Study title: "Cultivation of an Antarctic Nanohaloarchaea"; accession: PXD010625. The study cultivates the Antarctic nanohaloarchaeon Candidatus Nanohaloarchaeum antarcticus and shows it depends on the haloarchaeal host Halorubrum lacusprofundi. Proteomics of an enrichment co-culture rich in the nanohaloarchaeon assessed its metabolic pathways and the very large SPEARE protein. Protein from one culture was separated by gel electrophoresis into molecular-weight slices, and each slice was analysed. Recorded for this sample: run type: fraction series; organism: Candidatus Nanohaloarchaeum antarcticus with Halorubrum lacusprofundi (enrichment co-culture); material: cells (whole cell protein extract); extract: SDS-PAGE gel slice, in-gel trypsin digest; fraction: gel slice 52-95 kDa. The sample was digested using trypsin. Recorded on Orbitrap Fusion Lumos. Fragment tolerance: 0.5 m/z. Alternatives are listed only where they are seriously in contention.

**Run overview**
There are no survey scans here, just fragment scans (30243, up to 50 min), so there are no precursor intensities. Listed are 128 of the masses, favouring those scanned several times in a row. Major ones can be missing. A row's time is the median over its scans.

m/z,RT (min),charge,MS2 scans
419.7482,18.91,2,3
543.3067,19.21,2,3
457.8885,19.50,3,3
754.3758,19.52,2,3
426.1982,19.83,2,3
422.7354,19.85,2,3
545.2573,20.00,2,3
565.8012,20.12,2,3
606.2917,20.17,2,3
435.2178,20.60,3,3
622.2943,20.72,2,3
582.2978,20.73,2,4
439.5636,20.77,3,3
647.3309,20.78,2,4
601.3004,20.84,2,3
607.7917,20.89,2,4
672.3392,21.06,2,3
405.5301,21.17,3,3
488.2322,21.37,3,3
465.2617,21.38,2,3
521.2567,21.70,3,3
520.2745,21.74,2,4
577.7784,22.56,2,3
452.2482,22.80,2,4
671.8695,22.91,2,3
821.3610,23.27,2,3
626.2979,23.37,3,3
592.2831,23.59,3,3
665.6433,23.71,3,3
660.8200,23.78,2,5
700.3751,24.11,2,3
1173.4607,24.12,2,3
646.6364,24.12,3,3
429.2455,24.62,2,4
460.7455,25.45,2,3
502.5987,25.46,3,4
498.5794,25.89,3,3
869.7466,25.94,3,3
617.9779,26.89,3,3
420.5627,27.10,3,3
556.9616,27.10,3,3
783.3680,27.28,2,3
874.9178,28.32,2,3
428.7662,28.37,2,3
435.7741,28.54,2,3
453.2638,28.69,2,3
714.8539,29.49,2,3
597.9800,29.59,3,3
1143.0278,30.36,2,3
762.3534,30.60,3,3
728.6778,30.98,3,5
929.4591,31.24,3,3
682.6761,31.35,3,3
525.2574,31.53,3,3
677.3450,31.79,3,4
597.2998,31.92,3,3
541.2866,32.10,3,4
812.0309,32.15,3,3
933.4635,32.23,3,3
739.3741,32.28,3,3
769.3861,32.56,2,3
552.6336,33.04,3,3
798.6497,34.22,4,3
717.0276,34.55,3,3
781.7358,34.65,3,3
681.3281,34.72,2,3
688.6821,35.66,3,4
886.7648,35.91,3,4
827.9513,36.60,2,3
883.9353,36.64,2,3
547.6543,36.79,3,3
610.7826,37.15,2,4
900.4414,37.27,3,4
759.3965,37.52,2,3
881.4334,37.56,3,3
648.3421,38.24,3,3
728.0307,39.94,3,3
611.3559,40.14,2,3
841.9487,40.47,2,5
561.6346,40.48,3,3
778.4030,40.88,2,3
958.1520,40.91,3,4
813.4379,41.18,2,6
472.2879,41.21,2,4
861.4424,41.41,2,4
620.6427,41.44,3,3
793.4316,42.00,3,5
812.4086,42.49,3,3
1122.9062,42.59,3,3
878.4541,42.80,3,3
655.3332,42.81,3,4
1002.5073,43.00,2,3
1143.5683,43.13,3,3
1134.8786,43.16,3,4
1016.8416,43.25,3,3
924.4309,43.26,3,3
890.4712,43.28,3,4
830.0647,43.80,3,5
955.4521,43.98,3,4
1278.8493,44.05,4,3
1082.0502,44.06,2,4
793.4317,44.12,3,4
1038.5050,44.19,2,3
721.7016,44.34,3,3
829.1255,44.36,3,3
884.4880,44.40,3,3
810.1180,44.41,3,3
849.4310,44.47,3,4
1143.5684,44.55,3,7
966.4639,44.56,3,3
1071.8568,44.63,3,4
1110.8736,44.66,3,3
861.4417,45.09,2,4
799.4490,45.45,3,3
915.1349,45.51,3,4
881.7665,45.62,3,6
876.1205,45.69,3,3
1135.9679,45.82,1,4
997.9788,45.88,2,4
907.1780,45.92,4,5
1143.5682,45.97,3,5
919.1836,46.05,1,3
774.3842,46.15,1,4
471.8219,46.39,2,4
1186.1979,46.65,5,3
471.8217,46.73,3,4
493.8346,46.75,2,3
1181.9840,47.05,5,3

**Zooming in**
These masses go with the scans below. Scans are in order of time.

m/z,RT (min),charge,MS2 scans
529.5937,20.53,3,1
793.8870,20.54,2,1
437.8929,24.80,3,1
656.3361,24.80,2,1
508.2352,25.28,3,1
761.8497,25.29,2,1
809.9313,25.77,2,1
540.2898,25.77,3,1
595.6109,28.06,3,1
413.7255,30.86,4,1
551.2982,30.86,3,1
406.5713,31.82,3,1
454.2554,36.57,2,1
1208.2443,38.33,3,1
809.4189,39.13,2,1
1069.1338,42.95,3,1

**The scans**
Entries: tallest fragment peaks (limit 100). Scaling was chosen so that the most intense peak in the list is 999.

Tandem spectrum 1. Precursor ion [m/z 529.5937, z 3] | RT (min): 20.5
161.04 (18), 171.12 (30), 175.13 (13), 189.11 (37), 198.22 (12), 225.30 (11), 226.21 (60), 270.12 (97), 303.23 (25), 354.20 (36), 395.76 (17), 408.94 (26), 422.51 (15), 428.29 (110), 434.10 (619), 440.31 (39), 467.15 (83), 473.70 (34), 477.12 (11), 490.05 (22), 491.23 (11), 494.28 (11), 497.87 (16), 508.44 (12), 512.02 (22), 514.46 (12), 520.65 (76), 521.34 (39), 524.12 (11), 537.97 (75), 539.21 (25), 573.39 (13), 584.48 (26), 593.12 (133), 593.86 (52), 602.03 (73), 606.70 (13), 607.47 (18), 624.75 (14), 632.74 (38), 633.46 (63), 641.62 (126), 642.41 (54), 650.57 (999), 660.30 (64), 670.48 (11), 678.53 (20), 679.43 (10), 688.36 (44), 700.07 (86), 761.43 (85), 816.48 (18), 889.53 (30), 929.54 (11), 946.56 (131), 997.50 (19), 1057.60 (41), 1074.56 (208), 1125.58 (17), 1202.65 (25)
Assignment: STVPQQGQTGYHQR 0.99
Marked peaks:
b(2)-H2O	171.12
b(2)	189.11
b(3)-H2O	270.12
y(2)	303.23
y(11)-H2O^3 or y(11)-NH3^3	428.29
y(11)^3	434.10
y(3)	440.31
y(12)^3	467.15
y(8)^2	473.70
y(9)^2	537.97
y(10)-H2O^2	593.12
y(10)^2	602.03
y(11)^2	650.57
y(5)	660.30
y(12)^2	700.07
y(6)	761.43
y(7)	889.53
y(8)	946.56
y(9)-NH3	1057.60
y(9)	1074.56
y(10)	1202.65

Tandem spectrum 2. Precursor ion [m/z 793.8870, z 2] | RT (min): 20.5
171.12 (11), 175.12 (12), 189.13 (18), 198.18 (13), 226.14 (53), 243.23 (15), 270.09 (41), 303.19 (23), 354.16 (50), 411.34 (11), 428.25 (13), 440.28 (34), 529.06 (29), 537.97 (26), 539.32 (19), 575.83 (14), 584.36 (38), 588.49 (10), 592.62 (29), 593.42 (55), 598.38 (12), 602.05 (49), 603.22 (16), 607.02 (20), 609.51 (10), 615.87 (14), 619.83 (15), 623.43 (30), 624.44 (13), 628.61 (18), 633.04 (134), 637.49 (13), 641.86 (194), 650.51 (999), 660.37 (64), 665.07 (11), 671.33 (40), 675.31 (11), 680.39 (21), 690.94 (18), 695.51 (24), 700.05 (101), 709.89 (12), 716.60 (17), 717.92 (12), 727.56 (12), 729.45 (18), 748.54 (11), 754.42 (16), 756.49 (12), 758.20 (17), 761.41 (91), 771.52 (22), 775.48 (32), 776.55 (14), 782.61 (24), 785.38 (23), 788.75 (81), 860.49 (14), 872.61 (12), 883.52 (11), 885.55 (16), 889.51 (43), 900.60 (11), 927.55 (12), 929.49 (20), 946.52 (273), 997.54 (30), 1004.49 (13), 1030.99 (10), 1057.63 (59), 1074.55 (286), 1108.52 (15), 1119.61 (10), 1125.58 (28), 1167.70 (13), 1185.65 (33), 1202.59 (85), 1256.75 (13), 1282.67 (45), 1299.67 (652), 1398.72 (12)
Same neutral mass as scan 1, in a different charge state and at about the same time. Recurring here: scan 1's y(7), y(8), y(9), y(9)^2, y(10), y(10)^2, y(11)^2 and y(12)^2.
Assignment: STVPQQGQTGYHQR 0.99
Marked peaks:
b(3)-H2O	270.09
y(2)	303.19
y(3)	440.28
y(9)^2	537.97
y(10)^2	602.05
b(6)-H2O	623.43
y(11)^2	650.51
y(5)	660.37
b(7)-H2O	680.39
y(12)^2	700.05
y(6)	761.41
y(7)	889.51
y(8)	946.52
y(9)-NH3	1057.63
y(9)	1074.55
y(10)-NH3	1185.65
y(10)	1202.59
y(11)-NH3	1282.67
y(11)	1299.67

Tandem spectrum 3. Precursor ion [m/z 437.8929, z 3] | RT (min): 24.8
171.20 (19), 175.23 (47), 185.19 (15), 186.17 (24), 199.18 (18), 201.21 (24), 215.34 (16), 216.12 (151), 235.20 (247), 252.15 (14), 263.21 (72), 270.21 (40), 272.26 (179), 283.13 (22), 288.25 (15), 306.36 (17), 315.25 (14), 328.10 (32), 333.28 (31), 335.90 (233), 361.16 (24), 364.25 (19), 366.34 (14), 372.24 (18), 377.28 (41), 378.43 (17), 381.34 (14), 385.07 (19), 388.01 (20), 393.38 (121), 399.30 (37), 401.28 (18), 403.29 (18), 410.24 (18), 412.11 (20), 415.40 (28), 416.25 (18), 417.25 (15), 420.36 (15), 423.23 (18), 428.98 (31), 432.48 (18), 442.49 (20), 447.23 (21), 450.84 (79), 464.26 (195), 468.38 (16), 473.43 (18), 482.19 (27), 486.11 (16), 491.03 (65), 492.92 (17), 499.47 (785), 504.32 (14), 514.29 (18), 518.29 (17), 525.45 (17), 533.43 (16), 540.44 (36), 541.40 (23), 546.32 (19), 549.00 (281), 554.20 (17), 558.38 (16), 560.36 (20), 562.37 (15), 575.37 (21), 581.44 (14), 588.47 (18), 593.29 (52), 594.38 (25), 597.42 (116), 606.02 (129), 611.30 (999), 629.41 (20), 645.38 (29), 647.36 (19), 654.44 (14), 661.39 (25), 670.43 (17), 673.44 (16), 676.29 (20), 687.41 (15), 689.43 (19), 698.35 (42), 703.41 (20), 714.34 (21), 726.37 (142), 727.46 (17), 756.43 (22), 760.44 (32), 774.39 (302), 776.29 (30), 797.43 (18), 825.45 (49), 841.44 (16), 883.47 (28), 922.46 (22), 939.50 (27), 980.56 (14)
Assignment: TNVPDDLREPR 0.99
Marked peaks:
y(1)	175.23
b(2)	216.12
y(2)	272.26
y(5)^2	335.90
y(6)^2	393.38
y(7)^2	450.84
y(8)^2	499.47
y(9)^2	549.00
y(10)^2	606.02

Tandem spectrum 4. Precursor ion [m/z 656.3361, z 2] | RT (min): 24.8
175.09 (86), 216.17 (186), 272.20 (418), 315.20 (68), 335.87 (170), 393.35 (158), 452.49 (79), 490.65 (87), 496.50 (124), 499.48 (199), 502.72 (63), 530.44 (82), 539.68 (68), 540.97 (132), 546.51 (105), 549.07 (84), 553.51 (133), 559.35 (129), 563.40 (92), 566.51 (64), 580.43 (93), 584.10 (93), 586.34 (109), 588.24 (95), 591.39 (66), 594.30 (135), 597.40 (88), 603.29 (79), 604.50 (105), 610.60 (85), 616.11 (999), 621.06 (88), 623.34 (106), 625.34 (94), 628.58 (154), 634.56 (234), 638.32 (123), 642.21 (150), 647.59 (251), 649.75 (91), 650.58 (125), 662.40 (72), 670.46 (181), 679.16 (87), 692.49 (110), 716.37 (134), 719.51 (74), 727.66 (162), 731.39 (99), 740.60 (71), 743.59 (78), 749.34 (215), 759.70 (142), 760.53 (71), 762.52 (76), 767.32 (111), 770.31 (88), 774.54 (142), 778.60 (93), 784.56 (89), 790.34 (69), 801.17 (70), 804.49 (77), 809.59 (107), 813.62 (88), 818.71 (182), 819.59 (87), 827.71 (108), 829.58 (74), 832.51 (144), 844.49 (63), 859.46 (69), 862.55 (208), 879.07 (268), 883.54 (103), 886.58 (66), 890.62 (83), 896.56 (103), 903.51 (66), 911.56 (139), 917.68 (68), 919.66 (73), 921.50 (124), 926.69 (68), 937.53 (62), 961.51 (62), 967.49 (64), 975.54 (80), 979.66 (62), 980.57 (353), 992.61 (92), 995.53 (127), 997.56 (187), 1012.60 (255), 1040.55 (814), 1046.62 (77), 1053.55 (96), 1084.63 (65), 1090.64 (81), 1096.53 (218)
The same neutral mass as scan 3, in a different charge state and at about the same time. Shared peaks include that scan's b(2), y(1), y(2), y(5)^2, y(6)^2, y(8)^2 and y(9)^2.
Assignment: TNVPDDLREPR 0.95
Marked peaks:
y(1)	175.09
b(2)	216.17
y(2)	272.20
b(3)	315.20
y(5)^2	335.87
y(6)^2	393.35
y(8)^2	499.48
y(9)^2	549.07
b(6)-NH3	625.34
precursor-H2O^2	647.59
y(5)	670.46
b(8)	911.56
y(8)-H2O	979.66
y(8)-NH3	980.57
y(8)	997.56
b(9)	1040.55
y(9)	1096.53

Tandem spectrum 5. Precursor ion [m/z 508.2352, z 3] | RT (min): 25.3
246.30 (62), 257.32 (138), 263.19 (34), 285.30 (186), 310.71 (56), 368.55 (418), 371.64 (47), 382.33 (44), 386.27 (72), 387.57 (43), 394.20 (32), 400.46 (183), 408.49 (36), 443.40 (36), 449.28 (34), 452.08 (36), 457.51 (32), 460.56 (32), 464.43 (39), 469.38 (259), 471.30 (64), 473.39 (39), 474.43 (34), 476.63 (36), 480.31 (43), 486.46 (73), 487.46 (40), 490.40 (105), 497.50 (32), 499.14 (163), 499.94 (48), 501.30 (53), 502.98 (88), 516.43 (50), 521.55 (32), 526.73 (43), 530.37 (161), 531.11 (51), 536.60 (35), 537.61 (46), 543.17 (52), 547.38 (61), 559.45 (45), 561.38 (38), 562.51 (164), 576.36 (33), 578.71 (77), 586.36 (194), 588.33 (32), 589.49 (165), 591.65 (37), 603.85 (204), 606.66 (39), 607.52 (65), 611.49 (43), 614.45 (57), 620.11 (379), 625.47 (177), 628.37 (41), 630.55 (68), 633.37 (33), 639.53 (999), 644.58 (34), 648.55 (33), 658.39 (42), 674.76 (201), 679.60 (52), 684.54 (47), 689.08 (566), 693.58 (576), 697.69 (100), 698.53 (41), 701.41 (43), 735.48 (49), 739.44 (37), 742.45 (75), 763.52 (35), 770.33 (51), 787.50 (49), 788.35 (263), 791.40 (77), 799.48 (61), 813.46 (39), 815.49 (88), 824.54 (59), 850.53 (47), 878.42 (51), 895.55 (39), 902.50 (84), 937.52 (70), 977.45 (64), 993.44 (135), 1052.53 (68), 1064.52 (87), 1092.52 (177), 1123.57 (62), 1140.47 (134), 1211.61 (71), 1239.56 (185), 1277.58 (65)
Assignment: HFDADSDDRFAVK 0.99
Marked peaks:
y(2)	246.30
a(2)	257.32
b(2)	285.30
y(6)^2	368.55
b(3)	400.46
y(4)	464.43
y(8)^2	469.38
b(4)	471.30
b(9)^2	530.37
y(10)^2	562.51
b(5)	586.36
b(10)^2	603.85
y(11)^2	620.11
b(11)^2	639.53
b(12)^2	689.08
y(12)^2	693.58
y(6)	735.48
b(7)	788.35
y(7)	850.53
y(8)	937.52
y(9)	1052.53
y(10)	1123.57
b(11)	1277.58

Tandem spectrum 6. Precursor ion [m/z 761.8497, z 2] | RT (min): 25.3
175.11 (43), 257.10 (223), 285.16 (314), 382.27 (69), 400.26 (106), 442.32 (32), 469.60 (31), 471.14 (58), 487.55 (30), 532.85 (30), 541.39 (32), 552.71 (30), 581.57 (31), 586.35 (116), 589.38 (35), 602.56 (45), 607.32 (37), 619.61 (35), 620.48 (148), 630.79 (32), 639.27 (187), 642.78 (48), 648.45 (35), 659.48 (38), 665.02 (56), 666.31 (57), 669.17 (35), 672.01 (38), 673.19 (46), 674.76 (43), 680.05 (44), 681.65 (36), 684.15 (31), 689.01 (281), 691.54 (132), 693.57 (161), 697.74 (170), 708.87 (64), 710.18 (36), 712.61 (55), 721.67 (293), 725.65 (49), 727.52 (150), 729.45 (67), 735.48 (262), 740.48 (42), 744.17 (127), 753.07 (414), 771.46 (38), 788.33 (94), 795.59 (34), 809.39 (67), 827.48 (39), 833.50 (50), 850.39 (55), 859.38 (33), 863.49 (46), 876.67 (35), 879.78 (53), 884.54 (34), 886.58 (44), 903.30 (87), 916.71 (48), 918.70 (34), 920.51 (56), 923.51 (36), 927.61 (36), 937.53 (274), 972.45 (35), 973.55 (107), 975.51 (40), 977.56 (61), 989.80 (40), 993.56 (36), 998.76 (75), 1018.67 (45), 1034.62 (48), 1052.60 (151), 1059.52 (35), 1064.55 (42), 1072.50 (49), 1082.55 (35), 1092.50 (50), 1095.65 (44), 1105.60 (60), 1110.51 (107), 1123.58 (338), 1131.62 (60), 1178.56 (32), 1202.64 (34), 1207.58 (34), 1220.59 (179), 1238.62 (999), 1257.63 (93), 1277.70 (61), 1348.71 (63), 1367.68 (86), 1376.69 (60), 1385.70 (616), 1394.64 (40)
Same neutral mass as scan 5, in a different charge state and at about the same time. The peaks in common include that scan's b(11), b(11)^2, b(12)^2, y(6), y(8), y(9), y(10) and y(12)^2.
Assignment: HFDADSDDRFAVK 0.99
Marked peaks:
a(2)	257.10
b(2)	285.16
b(3)-H2O	382.27
b(3)	400.26
b(5)	586.35
y(5)	620.48
b(11)^2	639.27
b(12)^2	689.01
y(12)^2	693.57
y(6)	735.48
precursor-H2O^2	753.07
b(7)	788.33
y(7)-NH3	833.50
b(8)	903.30
y(8)-NH3	920.51
y(8)	937.53
y(9)-H2O	1034.62
y(9)	1052.60
b(9)	1059.52
y(10)-H2O	1105.60
y(10)	1123.58
a(10)	1178.56
y(11)-H2O	1220.59
y(11)	1238.62
b(11)	1277.70
y(12)-H2O	1367.68
b(12)	1376.69
y(12)	1385.70

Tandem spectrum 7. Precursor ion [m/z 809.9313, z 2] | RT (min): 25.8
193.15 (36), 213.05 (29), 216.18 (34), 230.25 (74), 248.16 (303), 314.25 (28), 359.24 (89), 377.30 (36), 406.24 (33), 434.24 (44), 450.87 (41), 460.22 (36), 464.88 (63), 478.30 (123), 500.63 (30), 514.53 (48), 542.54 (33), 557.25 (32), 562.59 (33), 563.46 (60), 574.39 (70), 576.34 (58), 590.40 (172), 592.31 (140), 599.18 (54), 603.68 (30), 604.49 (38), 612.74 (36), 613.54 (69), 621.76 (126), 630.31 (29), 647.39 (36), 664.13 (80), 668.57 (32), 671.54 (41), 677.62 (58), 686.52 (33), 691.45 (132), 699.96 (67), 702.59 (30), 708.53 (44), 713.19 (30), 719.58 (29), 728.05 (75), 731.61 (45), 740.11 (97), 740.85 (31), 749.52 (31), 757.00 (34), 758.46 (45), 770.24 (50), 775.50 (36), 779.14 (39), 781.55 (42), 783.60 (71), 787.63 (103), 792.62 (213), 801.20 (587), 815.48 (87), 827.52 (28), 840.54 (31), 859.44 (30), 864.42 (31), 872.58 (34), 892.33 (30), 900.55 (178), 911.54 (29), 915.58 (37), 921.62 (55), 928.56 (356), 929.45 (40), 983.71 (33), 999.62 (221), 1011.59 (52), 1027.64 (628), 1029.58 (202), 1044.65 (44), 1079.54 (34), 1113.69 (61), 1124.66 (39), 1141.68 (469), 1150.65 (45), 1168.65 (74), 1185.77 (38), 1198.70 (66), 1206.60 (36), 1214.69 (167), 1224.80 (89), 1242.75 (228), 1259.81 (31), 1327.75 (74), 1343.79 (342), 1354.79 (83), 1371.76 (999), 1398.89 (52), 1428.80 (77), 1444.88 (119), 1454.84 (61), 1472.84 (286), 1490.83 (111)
Assignment: GYGGVRPQIVNTETK 0.99
Marked peaks:
a(2)	193.15
y(2)-H2O	230.25
y(2)	248.16
y(3)-H2O	359.24
y(3)	377.30
a(5)	406.24
b(5)	434.24
y(4)-H2O	460.22
y(4)	478.30
y(5)-H2O	574.39
b(6)	590.40
y(5)	592.31
y(6)	691.45
y(13)^2	699.96
precursor-H2O^2	801.20
b(8)	815.48
a(9)	900.55
b(9)-NH3	911.54
y(8)-NH3	915.58
b(9)	928.56
b(9) iso1	929.45
a(10)	999.62
y(9)-H2O	1011.59
b(10)	1027.64
y(9)	1029.58
a(11)	1113.69
b(11)-NH3	1124.66
b(11)	1141.68
y(10)-NH3	1168.65
y(10)	1185.77
a(12)	1214.69
b(12)-H2O	1224.80
b(12)	1242.75
a(13)	1343.79
b(13)-NH3	1354.79
b(13)	1371.76
y(13)	1398.89
a(14)	1444.88
b(14)-H2O	1454.84
b(14)	1472.84

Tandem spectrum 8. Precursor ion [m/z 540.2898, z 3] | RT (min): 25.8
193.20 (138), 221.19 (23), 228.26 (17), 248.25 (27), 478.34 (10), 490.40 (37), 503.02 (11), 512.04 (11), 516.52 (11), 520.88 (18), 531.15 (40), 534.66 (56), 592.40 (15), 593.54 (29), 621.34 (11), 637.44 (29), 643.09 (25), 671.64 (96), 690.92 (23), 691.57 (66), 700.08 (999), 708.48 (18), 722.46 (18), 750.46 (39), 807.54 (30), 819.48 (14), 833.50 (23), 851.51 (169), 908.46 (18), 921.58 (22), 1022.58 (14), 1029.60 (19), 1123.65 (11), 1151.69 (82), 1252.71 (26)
Same neutral mass as scan 7, at another charge and at about the same time. Recurring here: scan 7's y(2), y(4), y(5), y(9) and y(13)^2.
Assignment: GYGGVRPQIVNTETK 0.99
Marked peaks:
a(2)	193.20
b(2)	221.19
y(2)	248.25
y(4)	478.34
precursor-H2O^3	534.66
y(5)	592.40
y(10)^2	593.54
y(11)^2	643.09
y(12)^2	671.64
y(13)-H2O^2	690.92
y(13)^2	700.08
y(9)	1029.60

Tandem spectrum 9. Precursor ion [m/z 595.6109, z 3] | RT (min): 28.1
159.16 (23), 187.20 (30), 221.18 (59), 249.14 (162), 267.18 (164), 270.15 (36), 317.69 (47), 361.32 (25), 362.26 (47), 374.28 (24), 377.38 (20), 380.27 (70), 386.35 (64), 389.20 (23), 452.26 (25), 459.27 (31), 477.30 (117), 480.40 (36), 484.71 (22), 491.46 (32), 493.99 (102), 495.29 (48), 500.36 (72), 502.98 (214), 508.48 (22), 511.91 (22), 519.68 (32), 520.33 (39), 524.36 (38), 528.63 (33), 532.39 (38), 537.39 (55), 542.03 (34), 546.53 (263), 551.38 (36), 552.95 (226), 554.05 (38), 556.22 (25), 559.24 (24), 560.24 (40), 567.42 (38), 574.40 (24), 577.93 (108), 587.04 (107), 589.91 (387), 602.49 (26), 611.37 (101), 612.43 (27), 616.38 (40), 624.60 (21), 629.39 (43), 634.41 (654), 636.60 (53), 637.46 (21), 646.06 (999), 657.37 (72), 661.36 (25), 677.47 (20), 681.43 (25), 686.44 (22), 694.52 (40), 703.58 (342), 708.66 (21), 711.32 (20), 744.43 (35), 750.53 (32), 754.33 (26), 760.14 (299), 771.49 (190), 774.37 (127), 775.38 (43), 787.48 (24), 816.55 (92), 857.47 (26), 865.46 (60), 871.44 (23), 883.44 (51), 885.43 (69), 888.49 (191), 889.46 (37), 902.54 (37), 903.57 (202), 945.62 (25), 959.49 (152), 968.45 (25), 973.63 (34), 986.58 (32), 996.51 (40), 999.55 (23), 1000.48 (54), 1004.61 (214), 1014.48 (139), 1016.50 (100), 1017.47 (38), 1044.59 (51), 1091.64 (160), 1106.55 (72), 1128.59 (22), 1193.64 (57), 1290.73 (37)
Assignment: EHIDP(+15.99)AFGMHPYQAR 0.95
Marked peaks:
b(2)-H2O	249.14
b(2)	267.18
b(3)-H2O	362.26
y(3)	374.28
b(3)	380.27
b(4)-H2O	477.30
y(8)^2	480.40
b(4)	495.29
y(4)-NH3	520.33
y(4)	537.39
y(14)^3	552.95
y(5)	634.41
y(11)^2	646.06
b(6)-H2O	661.36
y(12)^2	703.58
y(13)^2	760.14
y(6)	771.49
b(8)-H2O	865.46
b(8)	883.44
y(7)	902.54
y(8)	959.49
b(9)-H2O	996.51
b(9)	1014.48
y(9)	1106.55
y(11)	1290.73

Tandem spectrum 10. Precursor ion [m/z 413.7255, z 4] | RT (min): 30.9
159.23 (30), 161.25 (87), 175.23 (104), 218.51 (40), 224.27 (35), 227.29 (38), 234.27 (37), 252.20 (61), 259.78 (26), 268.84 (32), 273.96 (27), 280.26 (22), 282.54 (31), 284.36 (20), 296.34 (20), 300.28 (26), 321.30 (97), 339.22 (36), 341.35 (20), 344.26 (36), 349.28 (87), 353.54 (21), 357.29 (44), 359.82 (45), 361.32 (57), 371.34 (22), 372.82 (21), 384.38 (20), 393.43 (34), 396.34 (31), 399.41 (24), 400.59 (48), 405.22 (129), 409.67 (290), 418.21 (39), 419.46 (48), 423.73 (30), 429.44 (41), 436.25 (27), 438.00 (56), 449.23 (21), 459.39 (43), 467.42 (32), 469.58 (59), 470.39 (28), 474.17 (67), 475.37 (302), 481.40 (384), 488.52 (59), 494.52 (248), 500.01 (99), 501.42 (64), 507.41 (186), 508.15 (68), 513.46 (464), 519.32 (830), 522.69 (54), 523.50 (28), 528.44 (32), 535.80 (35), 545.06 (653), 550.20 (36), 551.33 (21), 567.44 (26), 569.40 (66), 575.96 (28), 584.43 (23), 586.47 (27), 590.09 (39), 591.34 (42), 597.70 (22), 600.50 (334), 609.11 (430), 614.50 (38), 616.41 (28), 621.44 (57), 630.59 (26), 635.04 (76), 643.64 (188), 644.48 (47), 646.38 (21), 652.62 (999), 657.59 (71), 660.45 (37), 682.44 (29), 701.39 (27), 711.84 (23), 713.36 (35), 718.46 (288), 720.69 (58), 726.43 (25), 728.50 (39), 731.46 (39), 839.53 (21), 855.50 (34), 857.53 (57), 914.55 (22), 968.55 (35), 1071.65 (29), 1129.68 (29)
Assignment: PGGHSQTLRPFLWR 0.99
Marked peaks:
imm(W)	159.23
y(1)	175.23
a(4)	321.30
b(4)	349.28
y(2)	361.32
precursor-H2O^4	409.67
b(5)	436.25
y(11)^3	481.40
y(7)^2	494.52
y(12)^3	500.01
b(10)-H2O^2	507.41
y(13)^3	519.32
y(8)^2	545.06
y(9)^2	609.11
y(4)	621.44
y(10)-H2O^2	643.64
y(10)^2	652.62
y(5)	718.46

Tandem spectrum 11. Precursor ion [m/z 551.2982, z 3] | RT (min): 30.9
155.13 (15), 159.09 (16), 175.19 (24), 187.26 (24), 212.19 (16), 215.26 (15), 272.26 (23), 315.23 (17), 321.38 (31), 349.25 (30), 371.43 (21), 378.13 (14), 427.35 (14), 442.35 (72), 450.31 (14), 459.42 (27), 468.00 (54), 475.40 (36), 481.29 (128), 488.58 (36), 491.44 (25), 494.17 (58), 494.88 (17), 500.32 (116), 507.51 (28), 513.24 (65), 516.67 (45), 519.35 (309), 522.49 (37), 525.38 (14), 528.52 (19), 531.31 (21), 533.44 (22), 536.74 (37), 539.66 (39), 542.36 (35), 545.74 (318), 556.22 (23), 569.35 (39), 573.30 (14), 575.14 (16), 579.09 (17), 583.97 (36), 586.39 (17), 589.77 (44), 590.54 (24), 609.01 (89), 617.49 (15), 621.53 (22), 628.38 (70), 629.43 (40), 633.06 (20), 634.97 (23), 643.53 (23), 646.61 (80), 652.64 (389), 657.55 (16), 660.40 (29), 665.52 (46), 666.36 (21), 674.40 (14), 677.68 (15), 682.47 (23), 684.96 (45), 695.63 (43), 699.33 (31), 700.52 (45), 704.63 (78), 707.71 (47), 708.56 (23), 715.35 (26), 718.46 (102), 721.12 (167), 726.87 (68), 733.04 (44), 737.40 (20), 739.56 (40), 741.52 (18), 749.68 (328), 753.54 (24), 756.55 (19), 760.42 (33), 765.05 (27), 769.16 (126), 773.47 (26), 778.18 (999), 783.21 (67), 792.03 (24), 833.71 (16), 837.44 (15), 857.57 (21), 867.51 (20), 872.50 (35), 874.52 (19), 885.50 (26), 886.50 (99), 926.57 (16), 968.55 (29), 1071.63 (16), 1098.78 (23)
The same neutral mass as scan 10, at another charge and at about the same time. Shared peaks include scan 10's b(4), y(4), y(5), y(9)^2, y(10)^2, y(11)^3, y(12)^3 and y(13)^3.
Assignment: PGGHSQTLRPFLWR 0.99
Marked peaks:
b(4)	349.25
y(11)^3	481.29
y(12)^3	500.32
y(13)^3	519.35
precursor-H2O^3	545.74
y(9)^2	609.01
y(4)	621.53
b(12)^2	646.61
y(10)^2	652.64
y(5)	718.46
y(11)^2	721.12
b(13)^2	739.56
y(12)^2	749.68
y(13)-H2O^2	769.16
y(13)^2	778.18

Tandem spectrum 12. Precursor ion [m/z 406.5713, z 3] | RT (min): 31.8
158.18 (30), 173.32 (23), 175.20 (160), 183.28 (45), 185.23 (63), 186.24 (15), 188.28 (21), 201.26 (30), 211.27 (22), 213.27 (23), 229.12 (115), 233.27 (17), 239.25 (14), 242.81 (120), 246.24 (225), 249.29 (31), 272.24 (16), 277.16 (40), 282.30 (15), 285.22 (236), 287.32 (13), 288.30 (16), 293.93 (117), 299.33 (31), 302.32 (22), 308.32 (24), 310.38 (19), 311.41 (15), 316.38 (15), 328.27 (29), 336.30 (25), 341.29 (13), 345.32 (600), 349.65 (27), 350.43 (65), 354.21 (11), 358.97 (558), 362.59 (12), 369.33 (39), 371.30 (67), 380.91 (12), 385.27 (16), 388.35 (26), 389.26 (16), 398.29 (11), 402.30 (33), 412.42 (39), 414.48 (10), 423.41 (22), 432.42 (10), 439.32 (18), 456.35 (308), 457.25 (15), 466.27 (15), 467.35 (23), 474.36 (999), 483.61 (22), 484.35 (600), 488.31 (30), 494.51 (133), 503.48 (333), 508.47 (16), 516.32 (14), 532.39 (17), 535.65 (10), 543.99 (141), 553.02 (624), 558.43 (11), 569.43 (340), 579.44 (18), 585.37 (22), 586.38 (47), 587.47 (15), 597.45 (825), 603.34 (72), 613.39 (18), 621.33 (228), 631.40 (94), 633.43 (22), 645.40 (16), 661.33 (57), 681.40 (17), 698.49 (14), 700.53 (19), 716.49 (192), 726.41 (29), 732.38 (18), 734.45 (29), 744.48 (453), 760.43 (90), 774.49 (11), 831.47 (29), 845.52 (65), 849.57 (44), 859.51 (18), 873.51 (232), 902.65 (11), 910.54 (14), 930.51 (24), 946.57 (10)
Assignment: LVRDLFEVAR 0.99
Marked peaks:
y(1)-NH3	158.18
y(1)	175.20
b(2)	213.27
y(2)-NH3	229.12
b(4)^2	242.81
y(2)	246.24
b(5)^2	299.33
y(3)-NH3	328.27
y(3)	345.32
y(6)-H2O^2	358.97
b(3)	369.33
y(4)-H2O or a(4)	456.35
b(4)-NH3	467.35
y(4)	474.36
b(4)	484.35
y(8)-H2O^2	494.51
y(8)^2	503.48
y(9)-H2O^2	543.99
y(9)^2	553.02
b(5)	597.45
y(5)	621.33
y(6)-H2O or a(6)	716.49
y(6)	734.45
b(6)	744.48
y(7)-H2O	831.47
y(7)	849.57
b(7)	873.51

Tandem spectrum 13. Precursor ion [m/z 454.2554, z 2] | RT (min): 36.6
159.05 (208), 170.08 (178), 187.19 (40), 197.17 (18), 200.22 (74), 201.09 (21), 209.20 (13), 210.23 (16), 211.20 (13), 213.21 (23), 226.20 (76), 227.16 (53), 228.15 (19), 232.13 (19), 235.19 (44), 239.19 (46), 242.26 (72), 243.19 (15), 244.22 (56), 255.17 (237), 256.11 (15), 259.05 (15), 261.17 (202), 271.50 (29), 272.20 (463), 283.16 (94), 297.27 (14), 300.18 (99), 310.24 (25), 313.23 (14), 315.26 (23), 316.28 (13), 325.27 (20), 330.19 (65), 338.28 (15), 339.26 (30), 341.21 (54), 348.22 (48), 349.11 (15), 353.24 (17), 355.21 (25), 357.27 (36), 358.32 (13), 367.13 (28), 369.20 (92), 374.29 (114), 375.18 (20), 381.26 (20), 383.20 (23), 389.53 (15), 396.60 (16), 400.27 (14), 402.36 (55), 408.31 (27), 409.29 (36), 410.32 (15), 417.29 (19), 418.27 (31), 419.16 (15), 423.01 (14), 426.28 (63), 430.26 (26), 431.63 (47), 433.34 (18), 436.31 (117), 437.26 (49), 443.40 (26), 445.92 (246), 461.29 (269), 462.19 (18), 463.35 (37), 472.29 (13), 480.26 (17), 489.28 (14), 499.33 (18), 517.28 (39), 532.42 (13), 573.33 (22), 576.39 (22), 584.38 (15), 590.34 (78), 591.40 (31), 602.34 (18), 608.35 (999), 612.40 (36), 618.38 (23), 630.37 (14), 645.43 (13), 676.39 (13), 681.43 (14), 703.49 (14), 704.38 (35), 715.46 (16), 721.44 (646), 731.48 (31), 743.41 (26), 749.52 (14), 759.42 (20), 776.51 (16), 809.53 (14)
Assignment: WLFSLNK 0.95
Marked peaks:
y(2)-NH3	244.22
y(2)	261.17
a(2)	272.20
b(2)-NH3	283.16
b(2)	300.18
y(3)-NH3	357.27
y(3)	374.29
y(3) iso1	375.18
y(4)	461.29
y(4) iso1	462.19
y(5)-H2O	590.34
y(5)	608.35
y(6)-NH3	704.38
y(6)	721.44
b(6)-H2O	743.41

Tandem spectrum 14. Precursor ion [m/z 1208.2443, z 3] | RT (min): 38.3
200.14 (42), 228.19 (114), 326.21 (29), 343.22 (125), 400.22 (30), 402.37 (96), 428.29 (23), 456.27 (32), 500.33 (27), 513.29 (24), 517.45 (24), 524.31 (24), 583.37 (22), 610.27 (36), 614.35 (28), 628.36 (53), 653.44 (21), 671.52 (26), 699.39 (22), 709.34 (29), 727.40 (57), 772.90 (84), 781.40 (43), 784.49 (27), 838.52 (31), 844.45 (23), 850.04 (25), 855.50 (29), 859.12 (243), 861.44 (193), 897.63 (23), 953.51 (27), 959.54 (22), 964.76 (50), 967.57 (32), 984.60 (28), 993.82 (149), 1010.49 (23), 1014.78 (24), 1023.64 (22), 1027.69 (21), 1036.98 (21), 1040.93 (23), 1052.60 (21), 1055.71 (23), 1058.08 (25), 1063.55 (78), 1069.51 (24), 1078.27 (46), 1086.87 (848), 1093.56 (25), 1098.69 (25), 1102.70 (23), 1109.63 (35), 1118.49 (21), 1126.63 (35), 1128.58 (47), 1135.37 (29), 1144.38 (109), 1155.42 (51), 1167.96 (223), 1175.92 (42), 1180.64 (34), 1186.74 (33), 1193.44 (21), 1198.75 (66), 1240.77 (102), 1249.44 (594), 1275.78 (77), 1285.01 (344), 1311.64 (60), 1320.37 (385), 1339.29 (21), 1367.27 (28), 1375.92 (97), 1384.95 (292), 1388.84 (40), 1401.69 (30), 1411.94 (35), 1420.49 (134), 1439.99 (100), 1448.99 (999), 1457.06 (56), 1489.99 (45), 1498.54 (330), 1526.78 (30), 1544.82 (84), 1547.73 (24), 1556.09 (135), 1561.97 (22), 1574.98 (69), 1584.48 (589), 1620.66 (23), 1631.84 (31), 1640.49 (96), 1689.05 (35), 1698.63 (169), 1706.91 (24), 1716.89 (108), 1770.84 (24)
Assignment: NLDIGDVGAEAAPIDWGPDGDRLLVSDNTEDLNR 0.99
Marked peaks:
a(2)	200.14
b(2)	228.19
b(3)-NH3	326.21
b(3)	343.22
y(3)	402.37
b(4)	456.27
y(4)-NH3	500.33
b(5)	513.29
y(4)	517.45
a(7)	699.39
b(7)-H2O	709.34
b(7)	727.40
y(13)^2	772.90
b(8)	784.49
y(7)-NH3	844.45
b(9)	855.50
y(15)^2	859.12
y(7)	861.44
b(10)-NH3	967.57
y(9)	1063.55
y(19)^2	1086.87
b(12)	1126.63
y(20)^2	1144.38
y(22)^2	1249.44
y(23)^2	1285.01
y(24)^2	1320.37
y(25)-H2O^2	1375.92
y(25)^2	1384.95
y(12)	1388.84
y(26)^2	1420.49
y(27)-H2O^2	1439.99
y(27)^2	1448.99
y(28)^2	1498.54
y(13)	1544.82
y(29)^2	1556.09
y(30)^2	1584.48
y(32)^2	1698.63
y(15)	1716.89

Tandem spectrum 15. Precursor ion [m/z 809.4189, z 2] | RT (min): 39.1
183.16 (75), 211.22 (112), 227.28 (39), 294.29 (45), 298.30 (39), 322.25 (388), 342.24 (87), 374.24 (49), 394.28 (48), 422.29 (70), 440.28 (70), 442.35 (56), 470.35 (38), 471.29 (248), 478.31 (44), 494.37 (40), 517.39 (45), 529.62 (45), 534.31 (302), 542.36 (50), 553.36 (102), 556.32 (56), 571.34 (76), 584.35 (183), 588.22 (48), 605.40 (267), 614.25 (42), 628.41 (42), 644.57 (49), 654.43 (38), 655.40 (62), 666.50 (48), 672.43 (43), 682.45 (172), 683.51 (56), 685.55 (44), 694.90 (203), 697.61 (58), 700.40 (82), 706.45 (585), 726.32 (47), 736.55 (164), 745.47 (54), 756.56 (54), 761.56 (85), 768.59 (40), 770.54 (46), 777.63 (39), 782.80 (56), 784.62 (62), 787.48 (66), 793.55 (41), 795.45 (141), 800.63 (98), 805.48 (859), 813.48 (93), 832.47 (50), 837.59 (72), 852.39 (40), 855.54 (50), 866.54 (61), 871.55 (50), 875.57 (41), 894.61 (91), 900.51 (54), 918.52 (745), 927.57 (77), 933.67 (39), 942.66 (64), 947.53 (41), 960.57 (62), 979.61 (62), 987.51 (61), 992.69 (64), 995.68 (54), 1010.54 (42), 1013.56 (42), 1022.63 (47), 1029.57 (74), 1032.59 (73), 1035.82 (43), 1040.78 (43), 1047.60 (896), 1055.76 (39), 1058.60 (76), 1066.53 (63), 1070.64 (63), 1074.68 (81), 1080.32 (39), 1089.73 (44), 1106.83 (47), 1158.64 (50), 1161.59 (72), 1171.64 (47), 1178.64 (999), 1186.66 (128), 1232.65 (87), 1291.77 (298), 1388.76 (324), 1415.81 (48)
Assignment: AGTPLMEIVTAPDFR 0.99
Marked peaks:
y(2)	322.25
b(5)-H2O	422.29
b(5)	440.28
y(4)-NH3	517.39
y(4)	534.31
b(6)-H2O	553.36
b(6)	571.34
y(5)	605.40
a(7)	672.43
b(7)-H2O	682.45
b(7)-H2O iso1	683.51
y(12)^2	694.90
b(7)	700.40
y(6)	706.45
y(13)-H2O^2	736.55
y(13)^2	745.47
y(7)-H2O	787.48
b(8)-H2O	795.45
precursor-H2O^2	800.63
y(7)	805.48
b(8)	813.48
b(9)-H2O	894.61
y(8)-H2O	900.51
y(8)	918.52
b(10)	1013.56
y(9)-H2O	1029.57
y(9)	1047.60
b(11)-H2O	1066.53
y(10)-NH3	1161.59
y(10)	1178.64
y(11)	1291.77
y(12)	1388.76
a(14)	1415.81

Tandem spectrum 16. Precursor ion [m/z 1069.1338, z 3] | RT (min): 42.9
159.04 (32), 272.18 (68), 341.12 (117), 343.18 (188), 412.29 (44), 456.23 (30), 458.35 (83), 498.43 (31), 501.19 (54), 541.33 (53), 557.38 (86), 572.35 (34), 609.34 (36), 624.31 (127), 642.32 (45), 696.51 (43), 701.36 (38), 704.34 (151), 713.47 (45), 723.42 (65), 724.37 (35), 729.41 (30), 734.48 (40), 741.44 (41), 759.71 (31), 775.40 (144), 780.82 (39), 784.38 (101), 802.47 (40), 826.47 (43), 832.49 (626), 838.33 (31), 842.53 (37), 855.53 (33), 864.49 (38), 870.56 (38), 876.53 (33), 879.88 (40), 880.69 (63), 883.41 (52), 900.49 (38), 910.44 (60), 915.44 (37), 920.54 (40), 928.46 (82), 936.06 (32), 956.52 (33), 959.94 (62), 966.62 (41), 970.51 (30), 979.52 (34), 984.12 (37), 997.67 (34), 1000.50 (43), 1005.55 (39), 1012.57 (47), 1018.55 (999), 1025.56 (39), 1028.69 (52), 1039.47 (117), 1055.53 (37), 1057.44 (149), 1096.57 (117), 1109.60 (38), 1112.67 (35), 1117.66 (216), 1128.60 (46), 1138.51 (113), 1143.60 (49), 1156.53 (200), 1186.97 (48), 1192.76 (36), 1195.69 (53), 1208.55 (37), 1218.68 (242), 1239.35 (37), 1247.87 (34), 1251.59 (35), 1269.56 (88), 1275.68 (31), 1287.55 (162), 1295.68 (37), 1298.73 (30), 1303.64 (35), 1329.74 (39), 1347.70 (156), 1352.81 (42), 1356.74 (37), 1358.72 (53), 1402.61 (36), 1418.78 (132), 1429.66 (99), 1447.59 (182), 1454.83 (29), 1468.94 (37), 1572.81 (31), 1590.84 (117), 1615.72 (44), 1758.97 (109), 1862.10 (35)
Assignment: TGYTGEDGFEVMC(+57.02)PAGDAETVWGAFVDAPR 0.99
Marked peaks:
y(2)	272.18
y(3)	343.18
y(4)	458.35
y(5)	557.38
b(6)	609.34
y(6)	704.34
y(7)	775.40
y(8)	832.49
y(17)^2	879.88
b(9)-H2O	910.44
b(9)	928.46
y(18)^2	959.94
y(9)-H2O	1000.50
y(9)	1018.55
y(19)^2	1025.56
b(10)-H2O	1039.47
b(10)	1057.44
y(10)	1117.66
b(11)-H2O	1138.51
b(11)	1156.53
y(11)	1218.68
b(24)^2	1251.59
b(12)-H2O	1269.56
b(12)	1287.55
y(12)-H2O	1329.74
y(12)	1347.70
y(13)	1418.78
b(13)-H2O	1429.66
b(13)	1447.59
y(15)-H2O	1572.81
y(15)	1590.84
b(15)	1615.72
y(17)	1758.97

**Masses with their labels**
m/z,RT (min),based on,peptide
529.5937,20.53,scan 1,STVPQQGQTGYHQR
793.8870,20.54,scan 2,STVPQQGQTGYHQR
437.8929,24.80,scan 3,TNVPDDLREPR
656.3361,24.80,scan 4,TNVPDDLREPR
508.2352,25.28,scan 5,HFDADSDDRFAVK
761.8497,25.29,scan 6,HFDADSDDRFAVK
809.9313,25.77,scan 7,GYGGVRPQIVNTETK
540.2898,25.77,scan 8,GYGGVRPQIVNTETK
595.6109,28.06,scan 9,EHIDP(+15.99)AFGMHPYQAR
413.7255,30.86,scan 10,PGGHSQTLRPFLWR
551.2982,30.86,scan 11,PGGHSQTLRPFLWR
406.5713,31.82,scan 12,LVRDLFEVAR
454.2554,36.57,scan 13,WLFSLNK
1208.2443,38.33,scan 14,NLDIGDVGAEAAPIDWGPDGDRLLVSDNTEDLNR
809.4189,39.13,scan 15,AGTPLMEIVTAPDFR
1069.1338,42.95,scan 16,TGYTGEDGFEVMC(+57.02)PAGDAETVWGAFVDAPR